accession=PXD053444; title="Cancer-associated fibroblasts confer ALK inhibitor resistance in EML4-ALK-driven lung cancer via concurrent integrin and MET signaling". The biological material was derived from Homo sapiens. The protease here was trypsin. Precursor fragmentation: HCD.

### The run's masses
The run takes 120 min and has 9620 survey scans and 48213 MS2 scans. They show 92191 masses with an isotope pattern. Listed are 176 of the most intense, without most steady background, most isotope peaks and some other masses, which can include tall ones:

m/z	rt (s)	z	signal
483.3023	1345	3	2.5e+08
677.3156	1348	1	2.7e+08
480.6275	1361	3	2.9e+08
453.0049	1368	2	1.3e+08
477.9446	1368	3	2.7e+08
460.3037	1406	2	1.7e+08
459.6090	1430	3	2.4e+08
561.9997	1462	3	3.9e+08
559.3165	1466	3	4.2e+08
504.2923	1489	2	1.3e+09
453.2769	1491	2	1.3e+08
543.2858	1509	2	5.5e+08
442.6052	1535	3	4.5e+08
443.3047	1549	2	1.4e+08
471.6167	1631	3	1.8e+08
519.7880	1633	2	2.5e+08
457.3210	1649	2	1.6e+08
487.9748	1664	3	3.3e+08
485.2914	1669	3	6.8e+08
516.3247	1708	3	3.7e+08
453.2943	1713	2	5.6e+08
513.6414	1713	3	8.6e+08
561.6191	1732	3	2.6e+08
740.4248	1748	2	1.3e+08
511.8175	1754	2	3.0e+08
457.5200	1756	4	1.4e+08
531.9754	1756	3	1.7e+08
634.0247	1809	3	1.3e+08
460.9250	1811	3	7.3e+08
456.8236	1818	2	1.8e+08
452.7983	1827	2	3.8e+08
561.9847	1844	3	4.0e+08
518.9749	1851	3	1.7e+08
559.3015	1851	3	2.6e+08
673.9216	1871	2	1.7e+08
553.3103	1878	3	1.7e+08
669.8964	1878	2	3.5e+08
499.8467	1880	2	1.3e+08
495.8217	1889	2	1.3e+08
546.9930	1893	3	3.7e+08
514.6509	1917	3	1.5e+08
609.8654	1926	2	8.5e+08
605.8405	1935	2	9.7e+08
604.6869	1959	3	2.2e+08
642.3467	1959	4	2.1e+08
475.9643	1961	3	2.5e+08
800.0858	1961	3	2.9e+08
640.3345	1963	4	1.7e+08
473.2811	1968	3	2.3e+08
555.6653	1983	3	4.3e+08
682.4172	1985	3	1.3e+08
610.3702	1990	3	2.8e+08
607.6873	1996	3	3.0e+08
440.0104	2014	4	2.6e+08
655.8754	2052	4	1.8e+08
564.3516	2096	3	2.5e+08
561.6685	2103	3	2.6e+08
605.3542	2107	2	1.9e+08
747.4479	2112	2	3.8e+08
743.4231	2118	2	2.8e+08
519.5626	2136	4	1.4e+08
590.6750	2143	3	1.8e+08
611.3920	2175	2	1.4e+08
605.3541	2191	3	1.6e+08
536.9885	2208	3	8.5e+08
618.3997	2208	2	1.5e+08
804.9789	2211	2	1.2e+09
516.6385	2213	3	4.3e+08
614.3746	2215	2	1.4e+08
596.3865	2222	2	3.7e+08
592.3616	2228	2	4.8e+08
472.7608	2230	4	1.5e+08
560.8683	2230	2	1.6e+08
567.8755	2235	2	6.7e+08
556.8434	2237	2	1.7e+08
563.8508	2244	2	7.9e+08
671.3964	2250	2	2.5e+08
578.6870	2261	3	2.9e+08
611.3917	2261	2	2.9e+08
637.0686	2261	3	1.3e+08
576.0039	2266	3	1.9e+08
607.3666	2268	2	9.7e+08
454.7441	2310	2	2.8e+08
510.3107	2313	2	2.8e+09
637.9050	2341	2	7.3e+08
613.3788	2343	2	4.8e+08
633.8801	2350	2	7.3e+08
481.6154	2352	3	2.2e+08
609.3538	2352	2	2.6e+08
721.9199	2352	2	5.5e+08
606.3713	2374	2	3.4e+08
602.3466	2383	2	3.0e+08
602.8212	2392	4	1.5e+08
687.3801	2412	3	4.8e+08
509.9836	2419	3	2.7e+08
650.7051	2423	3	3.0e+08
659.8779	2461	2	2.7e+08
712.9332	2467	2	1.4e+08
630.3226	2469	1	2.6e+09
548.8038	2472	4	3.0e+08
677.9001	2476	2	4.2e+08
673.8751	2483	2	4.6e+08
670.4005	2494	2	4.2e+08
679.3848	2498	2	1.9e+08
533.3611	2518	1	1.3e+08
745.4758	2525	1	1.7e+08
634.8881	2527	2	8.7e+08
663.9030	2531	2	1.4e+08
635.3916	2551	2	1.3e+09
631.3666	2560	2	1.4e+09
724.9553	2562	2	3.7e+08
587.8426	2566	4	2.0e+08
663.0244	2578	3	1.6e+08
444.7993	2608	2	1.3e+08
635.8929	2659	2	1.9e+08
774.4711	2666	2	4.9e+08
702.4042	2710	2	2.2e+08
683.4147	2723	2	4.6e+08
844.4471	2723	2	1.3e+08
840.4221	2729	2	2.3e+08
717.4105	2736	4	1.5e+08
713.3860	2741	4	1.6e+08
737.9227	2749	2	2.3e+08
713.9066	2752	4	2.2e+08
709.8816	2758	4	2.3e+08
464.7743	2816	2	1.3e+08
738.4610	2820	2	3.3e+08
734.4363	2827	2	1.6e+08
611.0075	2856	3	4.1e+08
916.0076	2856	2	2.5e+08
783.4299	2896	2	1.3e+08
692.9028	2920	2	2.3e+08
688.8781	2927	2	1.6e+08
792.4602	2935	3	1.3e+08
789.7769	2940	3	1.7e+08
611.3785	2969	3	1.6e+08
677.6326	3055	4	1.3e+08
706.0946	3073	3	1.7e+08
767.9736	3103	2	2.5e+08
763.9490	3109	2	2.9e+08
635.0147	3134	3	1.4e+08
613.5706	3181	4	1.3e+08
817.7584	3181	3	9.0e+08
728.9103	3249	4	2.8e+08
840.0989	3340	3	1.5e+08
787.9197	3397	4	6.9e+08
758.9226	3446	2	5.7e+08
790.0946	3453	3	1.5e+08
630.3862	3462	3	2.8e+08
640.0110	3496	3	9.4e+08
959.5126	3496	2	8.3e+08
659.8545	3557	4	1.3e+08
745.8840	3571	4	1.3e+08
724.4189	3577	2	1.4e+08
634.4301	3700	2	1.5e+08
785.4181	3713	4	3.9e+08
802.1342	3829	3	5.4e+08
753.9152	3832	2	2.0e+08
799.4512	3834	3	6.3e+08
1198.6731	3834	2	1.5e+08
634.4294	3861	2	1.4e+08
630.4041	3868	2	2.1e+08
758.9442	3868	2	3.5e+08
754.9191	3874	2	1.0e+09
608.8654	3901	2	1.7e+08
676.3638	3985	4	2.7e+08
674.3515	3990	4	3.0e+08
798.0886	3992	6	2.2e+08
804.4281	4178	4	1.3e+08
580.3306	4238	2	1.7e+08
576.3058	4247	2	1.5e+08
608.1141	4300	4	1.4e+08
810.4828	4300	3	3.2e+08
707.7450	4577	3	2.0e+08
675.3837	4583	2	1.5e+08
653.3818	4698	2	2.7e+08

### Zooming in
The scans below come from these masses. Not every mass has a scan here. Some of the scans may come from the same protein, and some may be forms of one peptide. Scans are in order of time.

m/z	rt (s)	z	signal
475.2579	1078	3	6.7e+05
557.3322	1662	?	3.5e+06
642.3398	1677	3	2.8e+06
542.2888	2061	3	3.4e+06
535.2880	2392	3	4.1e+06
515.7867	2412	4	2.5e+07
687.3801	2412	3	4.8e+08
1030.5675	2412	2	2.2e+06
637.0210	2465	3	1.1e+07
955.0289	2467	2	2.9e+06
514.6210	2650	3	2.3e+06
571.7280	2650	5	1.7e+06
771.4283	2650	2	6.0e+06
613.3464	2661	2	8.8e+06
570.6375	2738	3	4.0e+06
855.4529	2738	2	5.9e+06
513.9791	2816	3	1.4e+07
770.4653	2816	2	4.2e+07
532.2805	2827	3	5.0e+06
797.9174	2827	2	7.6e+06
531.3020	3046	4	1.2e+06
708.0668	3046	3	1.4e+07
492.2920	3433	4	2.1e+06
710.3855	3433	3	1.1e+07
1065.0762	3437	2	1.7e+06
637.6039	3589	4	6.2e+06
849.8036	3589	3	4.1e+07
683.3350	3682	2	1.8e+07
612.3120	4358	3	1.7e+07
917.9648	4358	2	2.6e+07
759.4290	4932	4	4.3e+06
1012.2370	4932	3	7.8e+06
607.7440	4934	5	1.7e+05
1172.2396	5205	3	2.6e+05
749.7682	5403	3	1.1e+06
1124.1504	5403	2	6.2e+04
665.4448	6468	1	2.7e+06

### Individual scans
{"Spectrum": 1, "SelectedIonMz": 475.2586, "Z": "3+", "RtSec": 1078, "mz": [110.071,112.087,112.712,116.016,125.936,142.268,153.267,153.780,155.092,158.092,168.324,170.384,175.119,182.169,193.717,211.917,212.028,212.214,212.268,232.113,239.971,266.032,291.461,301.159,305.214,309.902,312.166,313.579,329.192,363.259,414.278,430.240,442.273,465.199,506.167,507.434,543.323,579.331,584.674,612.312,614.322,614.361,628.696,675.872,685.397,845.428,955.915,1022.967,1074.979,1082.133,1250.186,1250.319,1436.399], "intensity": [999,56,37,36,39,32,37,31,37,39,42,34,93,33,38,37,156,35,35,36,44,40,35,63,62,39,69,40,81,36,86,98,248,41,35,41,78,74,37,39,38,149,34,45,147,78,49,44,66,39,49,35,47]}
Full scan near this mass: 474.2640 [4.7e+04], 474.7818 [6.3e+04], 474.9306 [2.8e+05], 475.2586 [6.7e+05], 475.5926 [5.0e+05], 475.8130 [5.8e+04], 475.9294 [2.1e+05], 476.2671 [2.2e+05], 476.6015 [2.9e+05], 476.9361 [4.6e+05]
Best match: [TMTpro]-HHC[Carbamidomethyl]AAITPGR (confidence 99%)
Explained peaks: 110.071 [immonium H], 112.087 [immonium R-NH3], 158.092 [y(1)-NH3], 175.119 [y(1)], 305.214 [cleaved tag], 312.166 [y(3)-NH3], 329.192 [y(3)], 414.278 [a(1)], 430.240 [y(4)], 442.273 [b(1)], 543.323 [y(5)], 579.331 [b(2)], 614.361 [y(6)], 685.397 [y(7)], 845.428 [y(8)]

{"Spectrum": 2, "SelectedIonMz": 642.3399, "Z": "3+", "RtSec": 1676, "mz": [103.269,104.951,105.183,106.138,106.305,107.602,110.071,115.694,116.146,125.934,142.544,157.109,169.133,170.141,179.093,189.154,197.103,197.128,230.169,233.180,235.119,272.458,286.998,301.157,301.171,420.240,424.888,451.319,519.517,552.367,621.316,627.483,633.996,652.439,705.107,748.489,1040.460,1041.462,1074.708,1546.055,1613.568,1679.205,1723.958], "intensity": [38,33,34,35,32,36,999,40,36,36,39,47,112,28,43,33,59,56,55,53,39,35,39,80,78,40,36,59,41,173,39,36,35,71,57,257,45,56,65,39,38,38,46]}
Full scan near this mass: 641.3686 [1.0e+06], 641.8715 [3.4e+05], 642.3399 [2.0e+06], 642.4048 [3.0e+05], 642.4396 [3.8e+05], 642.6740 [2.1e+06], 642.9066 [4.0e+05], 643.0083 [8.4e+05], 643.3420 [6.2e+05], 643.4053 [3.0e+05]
Best match: [TMTpro]-DNSTAC[Carbamidomethyl]SHPVTK[TMTpro] (confidence 99%)
Explained peaks: 110.071 [immonium H], 169.133 [internal-PV-CO], 197.128 [internal-PV], 235.119 [internal-HP], 420.240 [b(1)], 451.319 [y(1)], 552.367 [y(2)], 621.316 [b(3)], 748.489 [y(4)], 1040.460 [b(7)], 1041.462 [b(7) iso1]

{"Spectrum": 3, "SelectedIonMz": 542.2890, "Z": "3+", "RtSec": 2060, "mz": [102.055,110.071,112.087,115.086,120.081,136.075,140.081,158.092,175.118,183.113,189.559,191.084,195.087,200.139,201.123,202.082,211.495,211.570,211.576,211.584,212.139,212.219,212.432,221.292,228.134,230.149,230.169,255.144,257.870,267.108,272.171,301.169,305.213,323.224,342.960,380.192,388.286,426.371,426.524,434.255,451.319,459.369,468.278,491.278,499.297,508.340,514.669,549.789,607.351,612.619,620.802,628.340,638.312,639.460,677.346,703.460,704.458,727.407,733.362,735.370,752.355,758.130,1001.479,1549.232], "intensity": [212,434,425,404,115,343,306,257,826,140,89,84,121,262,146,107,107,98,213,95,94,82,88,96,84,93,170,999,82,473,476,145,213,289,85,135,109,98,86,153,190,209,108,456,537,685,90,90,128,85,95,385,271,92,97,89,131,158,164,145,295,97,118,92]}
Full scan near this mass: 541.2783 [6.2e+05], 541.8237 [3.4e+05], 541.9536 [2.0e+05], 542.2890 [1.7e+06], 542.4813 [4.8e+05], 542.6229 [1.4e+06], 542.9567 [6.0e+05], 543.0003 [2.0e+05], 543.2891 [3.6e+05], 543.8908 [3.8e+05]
Best match: [TMTpro]-YRC[Carbamidomethyl]NVENLPR (confidence 99%)
Explained peaks: 102.055 [immonium E], 112.087 [immonium R-NH3], 136.075 [immonium Y], 158.092 [y(1)-NH3], 175.118 [y(1)], 255.144 [y(2)-NH3], 272.171 [y(2)], 305.213 [cleaved tag], 468.278 [b(1)], 499.297 [y(4)], 607.351 [b(2)-NH3], 620.802 [b(7)²⁺], 628.340 [y(5)], 677.346 [b(8)²⁺], 727.407 [y(6)], 1001.479 [y(8)]

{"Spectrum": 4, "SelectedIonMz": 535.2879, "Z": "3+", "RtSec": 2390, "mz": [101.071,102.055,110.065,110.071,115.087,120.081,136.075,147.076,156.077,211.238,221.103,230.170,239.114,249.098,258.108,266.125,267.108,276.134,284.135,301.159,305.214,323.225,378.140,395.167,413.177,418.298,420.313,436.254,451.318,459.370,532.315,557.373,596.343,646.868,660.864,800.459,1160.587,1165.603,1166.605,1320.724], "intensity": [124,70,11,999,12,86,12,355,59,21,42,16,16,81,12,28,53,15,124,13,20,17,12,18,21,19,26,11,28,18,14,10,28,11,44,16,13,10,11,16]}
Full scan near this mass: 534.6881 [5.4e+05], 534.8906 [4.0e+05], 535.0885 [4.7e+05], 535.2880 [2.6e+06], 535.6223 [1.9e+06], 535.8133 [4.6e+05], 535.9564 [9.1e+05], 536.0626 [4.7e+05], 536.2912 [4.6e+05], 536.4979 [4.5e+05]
Best match: [TMTpro]-LRENVFQEHQ (confidence 99%)
Explained peaks: 101.071 [immonium Q], 102.055 [immonium E], 110.071 [immonium H], 120.081 [immonium F], 147.076 [y(1)], 258.108 [internal-QE], 266.125 [y(2)-H2O], 267.108 [y(2)-NH3], 276.134 [internal-FQ], 284.135 [y(2)], 305.214 [cleaved tag], 395.167 [y(3)-H2O], 413.177 [y(3)], 418.298 [b(1)], 532.315 [b(6)²⁺], 557.373 [b(2)-NH3], 596.343 [b(7)²⁺], 660.864 [b(8)²⁺], 800.459 [b(4)-NH3], 1320.724 [b(8)]

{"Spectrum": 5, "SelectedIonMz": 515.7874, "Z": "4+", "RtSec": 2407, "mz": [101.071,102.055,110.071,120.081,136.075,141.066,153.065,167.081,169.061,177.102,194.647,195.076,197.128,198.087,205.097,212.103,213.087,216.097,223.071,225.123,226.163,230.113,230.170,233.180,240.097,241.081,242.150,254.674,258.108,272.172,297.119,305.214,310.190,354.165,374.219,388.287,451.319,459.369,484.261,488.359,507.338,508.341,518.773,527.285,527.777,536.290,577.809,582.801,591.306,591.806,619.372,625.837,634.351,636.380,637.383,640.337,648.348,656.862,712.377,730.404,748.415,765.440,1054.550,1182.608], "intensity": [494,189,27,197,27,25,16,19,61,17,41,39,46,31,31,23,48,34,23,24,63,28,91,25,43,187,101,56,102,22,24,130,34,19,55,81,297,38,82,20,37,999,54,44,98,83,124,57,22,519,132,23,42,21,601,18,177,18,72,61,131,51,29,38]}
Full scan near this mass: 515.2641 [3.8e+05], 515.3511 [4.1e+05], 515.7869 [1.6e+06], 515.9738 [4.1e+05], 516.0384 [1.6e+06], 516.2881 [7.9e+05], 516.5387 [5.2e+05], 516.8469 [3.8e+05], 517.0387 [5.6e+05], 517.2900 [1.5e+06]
Best match: [TMTpro]-REFTESQLQEGK[TMTpro] (confidence 99%)
Explained peaks: 101.071 [immonium Q], 102.055 [immonium E], 120.081 [immonium F], 198.087 [internal-SQ-H2O], 216.097 [internal-SQ], 226.163 [y(1)²⁺], 230.113 [internal-QE-CO], 240.097 [internal-QE-H2O], 242.150 [internal-QL], 254.674 [y(2)²⁺], 258.108 [internal-QE], 305.214 [cleaved tag], 310.190 [y(3)-H2O²⁺], 374.219 [y(4)-H2O²⁺], 451.319 [y(1)], 484.261 [b(5)²⁺], 508.341 [y(2)], 518.773 [b(6)-H2O²⁺], 527.777 [b(6)²⁺], 582.801 [b(7)-H2O²⁺], 591.806 [b(7)²⁺], 619.372 [y(3)-H2O], 637.383 [y(3)], 648.348 [b(8)²⁺], 712.377 [b(9)²⁺], 748.415 [y(4)-NH3], 765.440 [y(4)], 1054.550 [b(6)], 1182.608 [b(7)]

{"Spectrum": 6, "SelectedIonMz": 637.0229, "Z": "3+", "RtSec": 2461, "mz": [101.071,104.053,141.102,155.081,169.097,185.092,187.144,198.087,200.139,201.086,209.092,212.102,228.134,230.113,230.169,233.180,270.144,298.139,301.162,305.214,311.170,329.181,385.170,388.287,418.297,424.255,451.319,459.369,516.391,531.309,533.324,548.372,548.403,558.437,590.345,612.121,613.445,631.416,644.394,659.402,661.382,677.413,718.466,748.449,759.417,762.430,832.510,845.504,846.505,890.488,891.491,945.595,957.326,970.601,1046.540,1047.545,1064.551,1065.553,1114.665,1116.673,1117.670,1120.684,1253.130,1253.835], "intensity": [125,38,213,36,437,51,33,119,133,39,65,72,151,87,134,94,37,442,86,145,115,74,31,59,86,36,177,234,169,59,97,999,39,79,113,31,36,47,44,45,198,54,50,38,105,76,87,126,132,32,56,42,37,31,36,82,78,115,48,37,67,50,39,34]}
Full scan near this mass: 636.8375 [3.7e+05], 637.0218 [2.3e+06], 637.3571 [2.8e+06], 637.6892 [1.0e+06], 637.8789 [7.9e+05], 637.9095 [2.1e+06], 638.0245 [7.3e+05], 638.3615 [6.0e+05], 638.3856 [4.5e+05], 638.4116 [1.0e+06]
Best match: [TMTpro]-IDGATQSSPAEPK[TMTpro] (confidence 99%)
Explained peaks: 101.071 [immonium Q], 212.102 [internal-GAT-H2O], 230.113 [internal-GAT], 298.139 [internal-PAE], 305.214 [cleaved tag], 385.170 [internal-SPAE], 418.297 [b(1)], 451.319 [y(1)], 533.324 [b(2)], 548.372 [y(2)], 590.345 [b(3)], 659.402 [y(3)-H2O], 661.382 [b(4)], 677.413 [y(3)], 748.449 [y(4)], 762.430 [b(5)], 845.504 [y(5)], 846.505 [y(5) iso1], 890.488 [b(6)], 1046.540 [b(8)-H2O], 1064.551 [b(8)]

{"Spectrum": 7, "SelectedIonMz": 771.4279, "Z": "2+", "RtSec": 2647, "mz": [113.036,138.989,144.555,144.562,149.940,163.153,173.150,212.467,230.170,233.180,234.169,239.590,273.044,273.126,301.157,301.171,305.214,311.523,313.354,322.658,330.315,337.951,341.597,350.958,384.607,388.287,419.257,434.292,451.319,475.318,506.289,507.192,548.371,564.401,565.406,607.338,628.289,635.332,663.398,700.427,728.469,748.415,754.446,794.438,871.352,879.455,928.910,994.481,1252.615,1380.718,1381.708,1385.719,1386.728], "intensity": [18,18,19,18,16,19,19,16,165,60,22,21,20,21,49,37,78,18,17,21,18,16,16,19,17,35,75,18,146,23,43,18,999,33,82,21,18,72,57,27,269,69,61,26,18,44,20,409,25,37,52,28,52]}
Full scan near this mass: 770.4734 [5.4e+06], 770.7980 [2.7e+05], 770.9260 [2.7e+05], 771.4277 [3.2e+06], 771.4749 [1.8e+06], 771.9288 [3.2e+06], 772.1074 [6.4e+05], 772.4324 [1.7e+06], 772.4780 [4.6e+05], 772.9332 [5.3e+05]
Best match: [TMTpro]-NSELMDPK[TMTpro] (confidence 99%)
Explained peaks: 305.214 [cleaved tag], 419.257 [b(1)], 434.292 [y(1)-NH3], 451.319 [y(1)], 506.289 [b(2)], 548.371 [y(2)], 607.338 [a(3)], 635.332 [b(3)], 663.398 [y(3)], 748.415 [b(4)], 794.438 [y(4)], 879.455 [b(5)], 994.481 [b(6)]

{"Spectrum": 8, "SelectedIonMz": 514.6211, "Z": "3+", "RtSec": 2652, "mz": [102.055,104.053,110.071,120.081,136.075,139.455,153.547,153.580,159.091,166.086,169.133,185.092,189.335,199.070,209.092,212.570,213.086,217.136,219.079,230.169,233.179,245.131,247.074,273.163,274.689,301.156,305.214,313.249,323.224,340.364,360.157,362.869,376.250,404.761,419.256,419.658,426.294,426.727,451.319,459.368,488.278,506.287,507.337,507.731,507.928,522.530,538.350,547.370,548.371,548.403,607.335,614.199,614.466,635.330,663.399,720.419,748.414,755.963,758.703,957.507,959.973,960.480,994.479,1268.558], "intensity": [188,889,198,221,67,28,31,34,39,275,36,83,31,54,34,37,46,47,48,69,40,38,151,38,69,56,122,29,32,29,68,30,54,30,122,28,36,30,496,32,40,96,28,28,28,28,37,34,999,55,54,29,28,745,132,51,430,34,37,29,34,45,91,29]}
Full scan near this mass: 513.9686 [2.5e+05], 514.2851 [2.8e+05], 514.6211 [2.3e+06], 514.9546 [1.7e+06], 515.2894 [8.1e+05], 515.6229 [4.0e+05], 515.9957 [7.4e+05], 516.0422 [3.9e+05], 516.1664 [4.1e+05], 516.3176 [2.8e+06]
The same neutral mass as scan 7, at another charge and at about the same time. Recurring here: scan 7's b(1), b(2), b(3), b(4), b(6), y(1), y(2) and y(3).
Best match: [TMTpro]-NSELMDPK[TMTpro] (confidence 99%)
Explained peaks: 102.055 [immonium E], 104.053 [immonium M], 185.092 [internal-DP-CO], 213.086 [internal-DP], 217.136 [internal-LM-CO], 219.079 [internal-MD-CO], 245.131 [internal-LM], 247.074 [internal-MD], 274.689 [y(2)²⁺], 305.214 [cleaved tag], 360.157 [internal-LMD], 419.256 [b(1)], 451.319 [y(1)], 488.278 [b(2)-H2O], 506.287 [b(2)], 548.371 [y(2)], 607.335 [a(3)], 635.330 [b(3)], 663.399 [y(3)], 720.419 [a(4)], 748.414 [b(4)], 994.479 [b(6)]

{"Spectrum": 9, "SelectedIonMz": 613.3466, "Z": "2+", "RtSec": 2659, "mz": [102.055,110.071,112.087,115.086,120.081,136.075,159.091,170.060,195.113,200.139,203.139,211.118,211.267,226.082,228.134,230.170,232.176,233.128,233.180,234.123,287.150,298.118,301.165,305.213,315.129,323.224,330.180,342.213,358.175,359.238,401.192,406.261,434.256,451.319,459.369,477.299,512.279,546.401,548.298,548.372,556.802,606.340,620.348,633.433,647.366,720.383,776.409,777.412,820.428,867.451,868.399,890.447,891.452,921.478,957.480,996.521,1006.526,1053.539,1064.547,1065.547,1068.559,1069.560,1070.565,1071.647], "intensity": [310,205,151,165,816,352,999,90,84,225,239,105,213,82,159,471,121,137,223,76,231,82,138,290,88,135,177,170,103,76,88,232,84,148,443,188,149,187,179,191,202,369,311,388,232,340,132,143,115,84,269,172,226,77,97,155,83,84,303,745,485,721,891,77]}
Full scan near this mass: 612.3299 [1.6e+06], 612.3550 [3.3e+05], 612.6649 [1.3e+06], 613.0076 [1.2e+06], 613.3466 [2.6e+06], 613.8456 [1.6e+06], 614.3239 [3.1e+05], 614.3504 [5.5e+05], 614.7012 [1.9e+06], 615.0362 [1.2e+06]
Best match: [TMTpro]-TAENFRAL (confidence 98%)
Explained peaks: 102.055 [immonium E], 112.087 [immonium R-NH3], 120.081 [immonium F], 203.139 [y(2)], 305.213 [cleaved tag], 315.129 [internal-AEN], 342.213 [y(3)-NH3], 359.238 [y(3)], 406.261 [b(1)], 477.299 [b(2)], 512.279 [b(6)²⁺], 606.340 [b(3)], 620.348 [y(5)], 720.383 [b(4)], 820.428 [y(7)], 867.451 [b(5)], 1006.526 [b(6)-NH3]

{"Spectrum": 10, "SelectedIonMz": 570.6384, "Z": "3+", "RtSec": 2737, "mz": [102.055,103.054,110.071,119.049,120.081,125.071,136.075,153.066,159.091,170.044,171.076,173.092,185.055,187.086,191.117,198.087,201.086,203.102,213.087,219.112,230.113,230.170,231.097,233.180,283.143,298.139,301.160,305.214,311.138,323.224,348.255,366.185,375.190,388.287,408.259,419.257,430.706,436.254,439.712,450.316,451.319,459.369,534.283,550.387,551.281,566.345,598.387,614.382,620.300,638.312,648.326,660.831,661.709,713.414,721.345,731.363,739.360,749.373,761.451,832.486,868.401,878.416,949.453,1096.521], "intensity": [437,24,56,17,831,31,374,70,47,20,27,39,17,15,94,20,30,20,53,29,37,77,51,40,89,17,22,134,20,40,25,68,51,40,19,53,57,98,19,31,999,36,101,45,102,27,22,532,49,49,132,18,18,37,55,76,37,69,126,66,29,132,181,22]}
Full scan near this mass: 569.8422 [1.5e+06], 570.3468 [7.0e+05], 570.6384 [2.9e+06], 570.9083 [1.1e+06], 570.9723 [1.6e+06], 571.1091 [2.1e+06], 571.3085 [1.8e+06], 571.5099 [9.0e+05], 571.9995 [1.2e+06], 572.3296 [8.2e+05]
Best match: [TMTpro]-NDNTEAFYK[TMTpro] (confidence 99%)
Explained peaks: 102.055 [immonium E], 120.081 [immonium F], 136.075 [immonium Y], 173.092 [internal-EA-CO], 191.117 [internal-AF-CO], 201.086 [internal-EA], 203.102 [internal-TE-CO], 213.087 [internal-TE-H2O], 219.112 [internal-AF], 231.097 [internal-TE], 283.143 [internal-FY-CO], 305.214 [cleaved tag], 311.138 [internal-FY], 419.257 [b(1)], 451.319 [y(1)], 534.283 [b(2)], 614.382 [y(2)], 648.326 [b(3)], 731.363 [b(4)-H2O], 749.373 [b(4)], 761.451 [y(3)], 832.486 [y(4)], 878.416 [b(5)], 949.453 [b(6)], 1096.521 [b(7)]

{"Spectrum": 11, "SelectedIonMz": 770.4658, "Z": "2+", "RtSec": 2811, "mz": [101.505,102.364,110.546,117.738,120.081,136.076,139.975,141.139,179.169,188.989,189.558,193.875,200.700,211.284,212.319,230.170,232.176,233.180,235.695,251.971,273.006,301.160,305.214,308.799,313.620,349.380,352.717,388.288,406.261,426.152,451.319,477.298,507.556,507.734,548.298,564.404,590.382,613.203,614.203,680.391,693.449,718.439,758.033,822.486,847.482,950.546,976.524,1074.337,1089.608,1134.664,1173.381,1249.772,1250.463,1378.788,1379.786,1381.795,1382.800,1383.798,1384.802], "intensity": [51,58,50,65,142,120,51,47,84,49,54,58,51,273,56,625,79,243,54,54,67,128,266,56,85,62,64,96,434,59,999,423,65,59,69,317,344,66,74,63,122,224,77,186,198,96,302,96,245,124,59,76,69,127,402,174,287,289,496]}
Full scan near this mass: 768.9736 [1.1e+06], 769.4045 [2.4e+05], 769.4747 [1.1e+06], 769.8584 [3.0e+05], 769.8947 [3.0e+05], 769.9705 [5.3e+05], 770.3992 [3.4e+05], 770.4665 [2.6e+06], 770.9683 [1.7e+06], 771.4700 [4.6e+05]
Best match: [TMTpro]-TALQEEIK[TMTpro] (confidence 99%)
Explained peaks: 305.214 [cleaved tag], 406.261 [b(1)], 451.319 [y(1)], 477.298 [b(2)], 564.404 [y(2)], 590.382 [b(3)], 693.449 [y(3)], 718.439 [b(4)], 822.486 [y(4)], 847.482 [b(5)], 950.546 [y(5)], 976.524 [b(6)], 1089.608 [b(7)], 1134.664 [y(7)]

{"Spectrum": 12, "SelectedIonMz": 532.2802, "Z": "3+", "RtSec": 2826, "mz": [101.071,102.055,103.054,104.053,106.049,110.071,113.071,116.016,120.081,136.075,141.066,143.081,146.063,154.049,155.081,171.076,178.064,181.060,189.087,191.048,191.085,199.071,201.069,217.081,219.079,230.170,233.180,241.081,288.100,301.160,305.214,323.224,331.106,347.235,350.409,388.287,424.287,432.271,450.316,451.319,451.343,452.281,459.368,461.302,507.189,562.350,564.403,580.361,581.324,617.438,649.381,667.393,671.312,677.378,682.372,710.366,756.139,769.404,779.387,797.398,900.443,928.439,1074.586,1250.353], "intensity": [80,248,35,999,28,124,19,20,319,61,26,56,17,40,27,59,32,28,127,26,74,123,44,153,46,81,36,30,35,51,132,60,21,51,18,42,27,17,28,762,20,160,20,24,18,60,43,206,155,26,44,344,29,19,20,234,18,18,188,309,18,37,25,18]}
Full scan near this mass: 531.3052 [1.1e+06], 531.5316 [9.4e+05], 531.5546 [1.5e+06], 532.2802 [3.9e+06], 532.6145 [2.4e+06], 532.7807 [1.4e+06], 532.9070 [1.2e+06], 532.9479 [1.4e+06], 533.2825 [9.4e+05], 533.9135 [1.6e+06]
Best match: [TMTpro]-FEESMSEK[TMTpro] (confidence 99%)
Explained peaks: 102.055 [immonium E], 104.053 [immonium M], 120.081 [immonium F], 189.087 [internal-ES-CO], 191.085 [internal-SM-CO], 199.071 [internal-ES-H2O], 201.069 [internal-SM-H2O], 217.081 [internal-ES], 219.079 [internal-SM], 305.214 [cleaved tag], 424.287 [a(1)], 451.319 [y(1)], 452.281 [b(1)], 562.350 [y(2)-H2O], 580.361 [y(2)], 581.324 [b(2)], 649.381 [y(3)-H2O], 667.393 [y(3)], 682.372 [a(3)], 710.366 [b(3)], 769.404 [a(4)], 779.387 [b(4)-H2O], 797.398 [b(4)], 900.443 [a(5)], 928.439 [b(5)]

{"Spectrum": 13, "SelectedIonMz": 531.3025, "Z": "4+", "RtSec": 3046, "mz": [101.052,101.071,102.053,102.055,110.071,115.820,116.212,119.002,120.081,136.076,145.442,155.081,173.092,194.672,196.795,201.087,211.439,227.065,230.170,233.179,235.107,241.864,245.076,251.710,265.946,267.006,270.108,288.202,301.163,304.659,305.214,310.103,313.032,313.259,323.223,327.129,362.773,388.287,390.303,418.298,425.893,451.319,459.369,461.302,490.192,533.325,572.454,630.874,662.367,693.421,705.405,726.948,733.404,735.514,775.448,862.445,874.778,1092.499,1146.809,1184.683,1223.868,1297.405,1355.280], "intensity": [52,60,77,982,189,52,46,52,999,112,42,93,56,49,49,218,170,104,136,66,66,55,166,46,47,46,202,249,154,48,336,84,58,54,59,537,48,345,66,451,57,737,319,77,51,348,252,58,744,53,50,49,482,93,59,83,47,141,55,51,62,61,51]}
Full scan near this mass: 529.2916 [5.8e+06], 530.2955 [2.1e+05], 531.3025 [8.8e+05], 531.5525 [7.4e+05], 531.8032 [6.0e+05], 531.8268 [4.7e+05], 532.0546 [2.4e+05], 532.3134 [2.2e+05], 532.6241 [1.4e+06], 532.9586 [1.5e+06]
Best match: [TMTpro]-LDEAEDDFK[TMTpro]K[TMTpro] (confidence 99%)
Explained peaks: 102.055 [immonium E], 120.081 [immonium F], 305.214 [cleaved tag], 390.303 [a(1)], 418.298 [b(1)], 451.319 [y(1)], 533.325 [b(2)], 630.874 [y(5)²⁺], 662.367 [b(3)], 705.405 [a(4)], 733.404 [b(4)], 862.445 [b(5)], 1092.499 [b(7)]

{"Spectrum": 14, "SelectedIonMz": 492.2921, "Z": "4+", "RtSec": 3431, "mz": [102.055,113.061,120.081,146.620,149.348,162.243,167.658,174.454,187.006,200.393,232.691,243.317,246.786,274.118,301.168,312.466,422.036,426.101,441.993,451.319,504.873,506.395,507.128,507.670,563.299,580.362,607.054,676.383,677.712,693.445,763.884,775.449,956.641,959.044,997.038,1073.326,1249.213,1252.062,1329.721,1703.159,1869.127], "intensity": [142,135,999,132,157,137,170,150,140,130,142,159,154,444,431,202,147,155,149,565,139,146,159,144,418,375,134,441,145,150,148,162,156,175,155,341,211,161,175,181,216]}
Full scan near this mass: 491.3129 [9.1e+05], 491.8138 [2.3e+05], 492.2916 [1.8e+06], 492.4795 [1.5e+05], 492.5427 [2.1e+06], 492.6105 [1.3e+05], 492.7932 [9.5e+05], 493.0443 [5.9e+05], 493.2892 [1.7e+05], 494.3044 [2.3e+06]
Best match: unidentified

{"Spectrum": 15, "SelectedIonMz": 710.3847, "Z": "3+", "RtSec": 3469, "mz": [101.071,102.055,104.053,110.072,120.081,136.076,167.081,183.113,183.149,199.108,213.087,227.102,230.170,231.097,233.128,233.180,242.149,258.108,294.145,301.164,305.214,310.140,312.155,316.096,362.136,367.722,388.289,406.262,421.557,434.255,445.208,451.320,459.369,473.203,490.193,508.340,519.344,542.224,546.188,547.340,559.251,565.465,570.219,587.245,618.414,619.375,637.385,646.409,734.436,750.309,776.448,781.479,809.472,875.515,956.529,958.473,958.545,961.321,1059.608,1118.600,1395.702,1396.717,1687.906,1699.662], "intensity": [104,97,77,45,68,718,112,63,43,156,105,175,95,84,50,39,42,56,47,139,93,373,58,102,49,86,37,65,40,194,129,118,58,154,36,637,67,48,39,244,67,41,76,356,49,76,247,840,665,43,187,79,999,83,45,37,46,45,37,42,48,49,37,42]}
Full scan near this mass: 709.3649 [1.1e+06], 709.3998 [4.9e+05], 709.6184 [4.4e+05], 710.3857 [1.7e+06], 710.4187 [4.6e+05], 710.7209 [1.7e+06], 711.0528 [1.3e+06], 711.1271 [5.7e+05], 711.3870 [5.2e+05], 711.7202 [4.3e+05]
Best match: [TMTpro]-ELVYPPDYNPEGK[TMTpro] (confidence 99%)
Explained peaks: 102.055 [immonium E], 136.076 [immonium Y], 199.108 [internal-PE-CO], 213.087 [internal-PD], 227.102 [internal-PE], 305.214 [cleaved tag], 310.140 [internal-PPD], 367.722 [y(4)²⁺], 406.262 [a(1)], 434.255 [b(1)], 451.320 [y(1)], 473.203 [internal-YPPD], 490.193 [internal-PDYN], 508.340 [y(2)], 519.344 [a(2)], 547.340 [b(2)], 587.245 [internal-PPDYN], 618.414 [a(3)], 619.375 [y(3)-H2O], 637.385 [y(3)], 646.409 [b(3)], 734.436 [y(4)], 781.479 [a(4)], 809.472 [b(4)], 1118.600 [b(7)], 1395.702 [b(9)], 1396.717 [b(9) iso1]

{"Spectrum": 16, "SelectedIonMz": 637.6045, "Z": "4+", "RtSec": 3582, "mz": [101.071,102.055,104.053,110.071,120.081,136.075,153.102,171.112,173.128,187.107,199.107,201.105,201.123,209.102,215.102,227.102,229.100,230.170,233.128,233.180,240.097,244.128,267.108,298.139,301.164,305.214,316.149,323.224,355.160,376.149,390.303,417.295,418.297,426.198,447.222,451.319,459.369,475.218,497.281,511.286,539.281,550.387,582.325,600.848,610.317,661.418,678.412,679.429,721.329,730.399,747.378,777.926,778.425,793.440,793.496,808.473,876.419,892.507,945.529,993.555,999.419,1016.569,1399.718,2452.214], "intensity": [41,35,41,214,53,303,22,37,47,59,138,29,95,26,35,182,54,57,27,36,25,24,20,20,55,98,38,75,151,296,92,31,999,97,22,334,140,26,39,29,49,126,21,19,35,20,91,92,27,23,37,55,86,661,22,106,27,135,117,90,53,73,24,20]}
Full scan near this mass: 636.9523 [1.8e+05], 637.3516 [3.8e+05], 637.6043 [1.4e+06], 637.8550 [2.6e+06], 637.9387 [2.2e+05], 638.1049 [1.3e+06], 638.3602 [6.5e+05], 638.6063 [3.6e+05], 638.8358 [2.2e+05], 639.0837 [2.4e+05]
Best match: [TMTpro]-LPYDVTPEQALAHEEVK[TMTpro] (confidence 99%)
Explained peaks: 101.071 [immonium Q], 102.055 [immonium E], 110.071 [immonium H], 136.075 [immonium Y], 171.112 [internal-TP-CO], 173.128 [internal-VT-CO], 187.107 [internal-DV-CO], 199.107 [internal-TP], 201.123 [internal-VT], 209.102 [internal-AH], 215.102 [internal-DV], 227.102 [internal-PE], 267.108 [internal-HE], 298.139 [internal-DVT-H2O], 305.214 [cleaved tag], 316.149 [internal-DVT], 355.160 [internal-PEQ], 376.149 [internal-PYD], 390.303 [a(1)], 418.297 [b(1)], 426.198 [internal-PEQA], 451.319 [y(1)], 475.218 [internal-PYDV], 539.281 [internal-PEQAL], 550.387 [y(2)], 600.848 [y(8)²⁺], 610.317 [internal-PEQALA], 661.418 [y(3)-H2O], 678.412 [b(3)], 679.429 [y(3)], 777.926 [y(11)²⁺], 778.425 [y(11)²⁺ iso1], 793.440 [b(4)], 808.473 [y(4)], 892.507 [b(5)], 945.529 [y(5)], 993.555 [b(6)], 1016.569 [y(6)]

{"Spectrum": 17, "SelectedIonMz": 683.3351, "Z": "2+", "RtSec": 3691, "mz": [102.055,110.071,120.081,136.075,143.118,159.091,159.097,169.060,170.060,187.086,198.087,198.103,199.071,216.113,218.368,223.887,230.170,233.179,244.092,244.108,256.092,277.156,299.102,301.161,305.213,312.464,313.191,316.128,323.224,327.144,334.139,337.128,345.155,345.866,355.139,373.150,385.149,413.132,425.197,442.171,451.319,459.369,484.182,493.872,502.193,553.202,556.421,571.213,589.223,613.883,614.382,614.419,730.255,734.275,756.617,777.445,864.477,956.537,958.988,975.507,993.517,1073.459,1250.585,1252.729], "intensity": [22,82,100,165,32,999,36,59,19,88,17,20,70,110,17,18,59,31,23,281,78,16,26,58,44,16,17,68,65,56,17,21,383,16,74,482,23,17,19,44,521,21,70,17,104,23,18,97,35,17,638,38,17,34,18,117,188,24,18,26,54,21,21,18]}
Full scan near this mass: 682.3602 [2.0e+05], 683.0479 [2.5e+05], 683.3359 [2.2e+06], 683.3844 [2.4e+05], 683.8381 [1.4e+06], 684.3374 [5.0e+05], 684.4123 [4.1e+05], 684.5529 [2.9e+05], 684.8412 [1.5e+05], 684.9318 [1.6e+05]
Best match: [Acetyl]-SGWESYYK[TMTpro] (confidence 99%)
Explained peaks: 102.055 [a(1)], 136.075 [immonium Y], 159.091 [immonium W], 169.060 [b(2)-H2O], 216.113 [internal-GW-CO], 244.108 [internal-GW], 305.213 [cleaved tag], 316.128 [internal-WE], 345.155 [a(3)], 355.139 [b(3)-H2O], 373.150 [b(3)], 451.319 [y(1)], 484.182 [b(4)-H2O], 502.193 [b(4)], 571.213 [b(5)-H2O], 589.223 [b(5)], 614.382 [y(2)], 734.275 [b(6)-H2O], 777.445 [y(3)], 864.477 [y(4)], 975.507 [y(5)-H2O], 993.517 [y(5)]

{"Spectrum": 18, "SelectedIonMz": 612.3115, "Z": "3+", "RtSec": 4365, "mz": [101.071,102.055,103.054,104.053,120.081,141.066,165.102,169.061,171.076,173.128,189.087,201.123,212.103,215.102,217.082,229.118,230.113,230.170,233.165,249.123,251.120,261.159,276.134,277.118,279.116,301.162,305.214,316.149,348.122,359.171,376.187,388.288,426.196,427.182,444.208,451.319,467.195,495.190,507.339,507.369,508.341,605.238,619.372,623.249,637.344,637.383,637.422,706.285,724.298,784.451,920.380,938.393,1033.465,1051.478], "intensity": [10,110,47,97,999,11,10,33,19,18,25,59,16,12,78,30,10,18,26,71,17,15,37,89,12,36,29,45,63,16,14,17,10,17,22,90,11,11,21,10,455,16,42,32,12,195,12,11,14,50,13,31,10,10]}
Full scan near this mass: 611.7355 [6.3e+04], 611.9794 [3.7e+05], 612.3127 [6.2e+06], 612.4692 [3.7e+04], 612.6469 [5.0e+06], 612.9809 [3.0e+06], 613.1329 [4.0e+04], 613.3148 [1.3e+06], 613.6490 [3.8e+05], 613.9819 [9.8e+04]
Best match: TDMFQTVDLFEGK[TMTpro] (confidence 99%)
Explained peaks: 101.071 [immonium Q], 102.055 [immonium E], 104.053 [immonium M], 120.081 [immonium F], 173.128 [internal-TV-CO], 189.087 [a(2)], 201.123 [internal-TV], 212.103 [internal-QT-H2O], 215.102 [internal-VD], 217.082 [b(2)], 229.118 [internal-DL], 230.113 [internal-QT], 233.165 [internal-LF-CO], 249.123 [internal-FE-CO], 251.120 [internal-MF-CO], 261.159 [internal-LF], 276.134 [internal-FQ], 277.118 [internal-FE], 279.116 [internal-MF], 305.214 [cleaved tag], 316.149 [internal-TVD], 348.122 [b(3)], 376.187 [internal-DLF], 444.208 [internal-QTVD], 451.319 [y(1)], 467.195 [a(4)], 495.190 [b(4)], 508.341 [y(2)], 605.238 [b(5)-H2O], 619.372 [y(3)-H2O], 623.249 [b(5)], 637.383 [y(3)], 706.285 [b(6)-H2O], 724.298 [b(6)], 784.451 [y(4)], 920.380 [b(8)-H2O], 938.393 [b(8)], 1033.465 [b(9)-H2O], 1051.478 [b(9)]

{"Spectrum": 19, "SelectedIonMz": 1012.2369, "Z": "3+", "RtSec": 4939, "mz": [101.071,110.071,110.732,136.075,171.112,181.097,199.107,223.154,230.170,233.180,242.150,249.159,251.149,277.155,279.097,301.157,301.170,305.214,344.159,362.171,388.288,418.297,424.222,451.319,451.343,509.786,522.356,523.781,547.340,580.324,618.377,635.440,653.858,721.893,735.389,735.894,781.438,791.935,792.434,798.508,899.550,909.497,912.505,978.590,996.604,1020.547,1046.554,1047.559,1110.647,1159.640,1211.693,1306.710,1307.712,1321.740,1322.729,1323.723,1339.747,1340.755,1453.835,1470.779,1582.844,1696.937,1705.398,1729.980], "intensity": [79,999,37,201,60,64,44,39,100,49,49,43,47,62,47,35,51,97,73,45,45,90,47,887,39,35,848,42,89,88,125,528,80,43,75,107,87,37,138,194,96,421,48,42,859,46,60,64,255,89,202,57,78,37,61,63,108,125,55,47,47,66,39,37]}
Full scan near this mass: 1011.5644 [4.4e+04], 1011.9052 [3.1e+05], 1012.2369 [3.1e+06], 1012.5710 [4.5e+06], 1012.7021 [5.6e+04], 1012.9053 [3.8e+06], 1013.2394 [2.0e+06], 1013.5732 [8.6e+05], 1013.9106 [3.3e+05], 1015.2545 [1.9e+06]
Best match: [TMTpro]-LEAYQHLFYLLQTNPTYLAK[TMTpro] (confidence 99%)
Explained peaks: 101.071 [immonium Q], 110.071 [immonium H], 136.075 [immonium Y], 171.112 [internal-PT-CO], 181.097 [internal-PT-H2O], 199.107 [internal-PT], 223.154 [internal-HL-CO], 242.150 [internal-LQ], 249.159 [internal-YL-CO], 251.149 [internal-HL], 277.155 [internal-YL], 305.214 [cleaved tag], 344.159 [internal-QTN], 362.171 [internal-PTY], 418.297 [b(1)], 424.222 [internal-LFY], 451.319 [y(1)], 522.356 [y(2)], 523.781 [b(6)²⁺], 547.340 [b(2)], 580.324 [b(7)²⁺], 618.377 [b(3)], 635.440 [y(3)], 653.858 [b(8)²⁺], 735.389 [b(9)²⁺], 735.894 [b(9)²⁺ iso1], 781.438 [b(4)], 791.935 [b(10)²⁺], 798.508 [y(4)], 899.550 [y(5)], 909.497 [b(5)], 912.505 [b(12)²⁺], 978.590 [y(6)-H2O], 996.604 [y(6)], 1046.554 [b(6)], 1047.559 [b(6) iso1], 1110.647 [y(7)], 1159.640 [b(7)], 1211.693 [y(8)], 1306.710 [b(8)], 1307.712 [b(8) iso1], 1321.740 [y(9)-H2O], 1322.729 [y(9)-NH3], 1323.723 [y(9)-NH3 iso1], 1339.747 [y(9)], 1340.755 [y(9) iso1], 1582.844 [b(10)]

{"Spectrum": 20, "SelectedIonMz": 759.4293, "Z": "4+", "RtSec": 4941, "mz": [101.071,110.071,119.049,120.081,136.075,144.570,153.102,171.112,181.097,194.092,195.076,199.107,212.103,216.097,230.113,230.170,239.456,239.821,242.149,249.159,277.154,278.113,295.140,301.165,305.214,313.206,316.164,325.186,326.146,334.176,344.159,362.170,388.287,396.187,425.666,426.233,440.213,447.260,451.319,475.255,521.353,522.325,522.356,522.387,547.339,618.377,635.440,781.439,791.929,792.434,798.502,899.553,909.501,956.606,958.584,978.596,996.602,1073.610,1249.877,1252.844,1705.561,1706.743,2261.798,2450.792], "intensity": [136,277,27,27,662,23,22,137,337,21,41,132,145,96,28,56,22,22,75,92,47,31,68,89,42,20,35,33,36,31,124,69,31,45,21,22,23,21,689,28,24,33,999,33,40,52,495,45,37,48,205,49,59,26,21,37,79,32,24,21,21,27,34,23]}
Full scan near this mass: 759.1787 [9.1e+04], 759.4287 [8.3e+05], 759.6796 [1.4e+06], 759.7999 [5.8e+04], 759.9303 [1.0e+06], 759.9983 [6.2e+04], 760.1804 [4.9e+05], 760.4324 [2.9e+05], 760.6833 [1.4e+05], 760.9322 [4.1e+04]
Same neutral mass as scan 19, at another charge and at about the same time. Recurring here: that scan's b(5), b(10)²⁺, y(1), y(2), y(3), y(4), y(5) and y(6).
Best match: [TMTpro]-LEAYQHLFYLLQTNPTYLAK[TMTpro] (confidence 99%)
Explained peaks: 101.071 [immonium Q], 110.071 [immonium H], 120.081 [immonium F], 136.075 [immonium Y], 171.112 [internal-PT-CO], 181.097 [internal-PT-H2O], 199.107 [internal-PT], 212.103 [internal-NP], 216.097 [internal-TN], 230.113 [internal-QT], 242.149 [internal-LQ], 249.159 [internal-YL-CO], 277.154 [internal-YL], 305.214 [cleaved tag], 344.159 [internal-PTY-H2O], 362.170 [internal-PTY], 451.319 [y(1)], 475.255 [internal-PTYL], 522.356 [y(2)], 547.339 [b(2)], 618.377 [b(3)], 635.440 [y(3)], 781.439 [b(4)], 791.929 [b(10)²⁺], 792.434 [b(10)²⁺ iso1], 798.502 [y(4)], 899.553 [y(5)], 909.501 [b(5)], 978.596 [y(6)-H2O], 996.602 [y(6)]

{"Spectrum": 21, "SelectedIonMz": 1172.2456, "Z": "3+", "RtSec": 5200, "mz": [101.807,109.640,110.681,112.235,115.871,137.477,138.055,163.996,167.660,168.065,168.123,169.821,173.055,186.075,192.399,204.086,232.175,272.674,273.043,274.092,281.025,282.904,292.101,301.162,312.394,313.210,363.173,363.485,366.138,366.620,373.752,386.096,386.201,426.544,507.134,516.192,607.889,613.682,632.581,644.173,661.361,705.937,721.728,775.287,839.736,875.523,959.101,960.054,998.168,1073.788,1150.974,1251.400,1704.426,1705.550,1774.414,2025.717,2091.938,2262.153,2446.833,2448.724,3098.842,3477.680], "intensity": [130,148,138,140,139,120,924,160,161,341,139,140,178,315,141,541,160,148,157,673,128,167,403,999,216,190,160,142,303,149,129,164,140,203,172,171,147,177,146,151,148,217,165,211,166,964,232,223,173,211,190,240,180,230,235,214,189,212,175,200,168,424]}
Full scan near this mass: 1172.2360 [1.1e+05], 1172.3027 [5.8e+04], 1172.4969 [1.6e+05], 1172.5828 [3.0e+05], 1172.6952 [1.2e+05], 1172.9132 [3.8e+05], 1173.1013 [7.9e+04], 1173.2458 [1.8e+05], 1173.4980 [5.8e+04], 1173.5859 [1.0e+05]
Best match: not identified

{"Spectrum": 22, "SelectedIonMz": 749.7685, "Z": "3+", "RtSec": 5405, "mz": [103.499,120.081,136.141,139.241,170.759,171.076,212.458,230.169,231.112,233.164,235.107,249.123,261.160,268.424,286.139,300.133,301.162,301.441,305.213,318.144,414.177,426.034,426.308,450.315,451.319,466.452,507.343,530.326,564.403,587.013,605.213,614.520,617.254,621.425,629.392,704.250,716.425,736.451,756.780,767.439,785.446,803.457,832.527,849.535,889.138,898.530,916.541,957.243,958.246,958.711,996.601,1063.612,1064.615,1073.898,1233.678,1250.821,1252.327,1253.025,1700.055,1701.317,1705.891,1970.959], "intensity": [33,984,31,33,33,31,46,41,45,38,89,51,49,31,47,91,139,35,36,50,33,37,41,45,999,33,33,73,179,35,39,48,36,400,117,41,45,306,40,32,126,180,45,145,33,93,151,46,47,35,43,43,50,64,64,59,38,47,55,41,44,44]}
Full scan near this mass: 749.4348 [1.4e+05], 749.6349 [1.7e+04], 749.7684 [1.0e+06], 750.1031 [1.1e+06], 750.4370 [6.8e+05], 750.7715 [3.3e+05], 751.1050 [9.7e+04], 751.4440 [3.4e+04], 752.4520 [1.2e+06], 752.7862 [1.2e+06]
Best match: [TMTpro]-PQVSSIFTSFLDGLK[TMTpro] (confidence 99%)
Explained peaks: 120.081 [immonium F], 231.112 [internal-FT-H2O], 233.164 [internal-IF-CO], 235.107 [internal-SF], 249.123 [internal-FT], 261.160 [internal-IF], 286.139 [internal-LDG], 305.213 [cleaved tag], 451.319 [y(1)], 530.326 [b(2)], 564.403 [y(2)], 621.425 [y(3)], 629.392 [b(3)], 716.425 [b(4)], 736.451 [y(4)], 785.446 [b(5)-H2O], 803.457 [b(5)], 849.535 [y(5)], 898.530 [b(6)-H2O], 916.541 [b(6)], 996.601 [y(6)], 1063.612 [b(7)], 1064.615 [b(7) iso1], 1233.678 [b(9)-H2O]

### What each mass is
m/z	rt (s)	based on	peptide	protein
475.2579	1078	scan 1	[TMTpro]-HHC[Carbamidomethyl]AAITPGR	GLG1
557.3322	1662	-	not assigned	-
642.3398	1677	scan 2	[TMTpro]-DNSTAC[Carbamidomethyl]SHPVTK[TMTpro]	ZC3H7A
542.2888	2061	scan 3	[TMTpro]-YRC[Carbamidomethyl]NVENLPR	GLG1
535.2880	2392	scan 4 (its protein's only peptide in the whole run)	[TMTpro]-LRENVFQEHQ	CTTN (rests on one peptide)
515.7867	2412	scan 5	[TMTpro]-REFTESQLQEGK[TMTpro]	TAGLN
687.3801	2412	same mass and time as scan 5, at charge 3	[TMTpro]-REFTESQLQEGK[TMTpro]	TAGLN
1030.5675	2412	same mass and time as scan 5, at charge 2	[TMTpro]-REFTESQLQEGK[TMTpro]	TAGLN
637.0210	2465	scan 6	[TMTpro]-IDGATQSSPAEPK[TMTpro]	LRRFIP1
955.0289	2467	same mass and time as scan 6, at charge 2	[TMTpro]-IDGATQSSPAEPK[TMTpro]	LRRFIP1
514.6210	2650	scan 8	[TMTpro]-NSELMDPK[TMTpro]	GLG1
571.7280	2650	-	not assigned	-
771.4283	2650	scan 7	[TMTpro]-NSELMDPK[TMTpro]	GLG1
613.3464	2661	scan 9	[TMTpro]-TAENFRAL	RANBP2 (or a close relative)
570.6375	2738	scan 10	[TMTpro]-NDNTEAFYK[TMTpro]	DNAJC3
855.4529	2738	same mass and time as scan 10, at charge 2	[TMTpro]-NDNTEAFYK[TMTpro]	DNAJC3
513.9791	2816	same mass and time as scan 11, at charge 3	[TMTpro]-TALQEEIK[TMTpro]	IQGAP1 (or a close relative)
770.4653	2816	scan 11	[TMTpro]-TALQEEIK[TMTpro]	IQGAP1 (or a close relative)
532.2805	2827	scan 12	[TMTpro]-FEESMSEK[TMTpro]	GLG1
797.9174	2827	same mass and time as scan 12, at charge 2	[TMTpro]-FEESMSEK[TMTpro]	GLG1
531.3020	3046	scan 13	[TMTpro]-LDEAEDDFK[TMTpro]K[TMTpro]	DNAJC3
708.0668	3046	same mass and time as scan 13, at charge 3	[TMTpro]-LDEAEDDFK[TMTpro]K[TMTpro]	DNAJC3
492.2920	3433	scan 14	not assigned	-
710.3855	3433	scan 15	[TMTpro]-ELVYPPDYNPEGK[TMTpro]	XRCC6
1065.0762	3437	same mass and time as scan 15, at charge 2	[TMTpro]-ELVYPPDYNPEGK[TMTpro]	XRCC6
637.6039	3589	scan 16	[TMTpro]-LPYDVTPEQALAHEEVK[TMTpro]	IQGAP1
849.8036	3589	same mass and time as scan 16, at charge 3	[TMTpro]-LPYDVTPEQALAHEEVK[TMTpro]	IQGAP1
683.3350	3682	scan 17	[Acetyl]-SGWESYYK[TMTpro]	XRCC6
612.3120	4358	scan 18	TDMFQTVDLFEGK[TMTpro]	TAGLN
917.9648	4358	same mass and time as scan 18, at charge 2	TDMFQTVDLFEGK[TMTpro]	TAGLN
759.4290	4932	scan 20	[TMTpro]-LEAYQHLFYLLQTNPTYLAK[TMTpro]	IQGAP1
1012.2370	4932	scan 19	[TMTpro]-LEAYQHLFYLLQTNPTYLAK[TMTpro]	IQGAP1
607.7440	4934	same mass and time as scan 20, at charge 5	[TMTpro]-LEAYQHLFYLLQTNPTYLAK[TMTpro]	IQGAP1
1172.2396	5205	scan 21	not assigned	-
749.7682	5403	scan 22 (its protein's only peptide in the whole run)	[TMTpro]-PQVSSIFTSFLDGLK[TMTpro]	AGPS (rests on one peptide)
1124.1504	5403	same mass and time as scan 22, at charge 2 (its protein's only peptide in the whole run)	[TMTpro]-PQVSSIFTSFLDGLK[TMTpro]	AGPS (rests on one peptide)
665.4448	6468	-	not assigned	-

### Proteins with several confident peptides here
- Scans 1, 3, 7, 8 and 12: 4 peptides of Golgi apparatus protein 1 (GLG1, Q92896). These scans cover residues 343-350, 383-392, 909-916 and 1077-1086 of its 1179 residues.
- Scans 5 and 18: 2 peptides of Transgelin (TAGLN, Q01995). These scans cover residues 109-121 and 161-172 of its 201 residues.
- Scans 10 and 13: 2 peptides of DnaJ homolog subfamily C member 3 (DNAJC3, Q13217). These scans cover residues 121-130 and 219-227 of its 504 residues.
- Scans 11, 16, 19 and 20: 3 peptides of Ras GTPase-activating-like protein IQGAP1 (IQGAP1, P46940). These scans cover residues 969-988, 1028-1035 and 1112-1128 of its 1657 residues. 1 of the peptides could also come from a close relative.
- Scans 15 and 17: 2 peptides of X-ray repair cross-complementing protein 6 (XRCC6, P12956). These scans cover residues 2-9 and 527-539 of its 609 residues.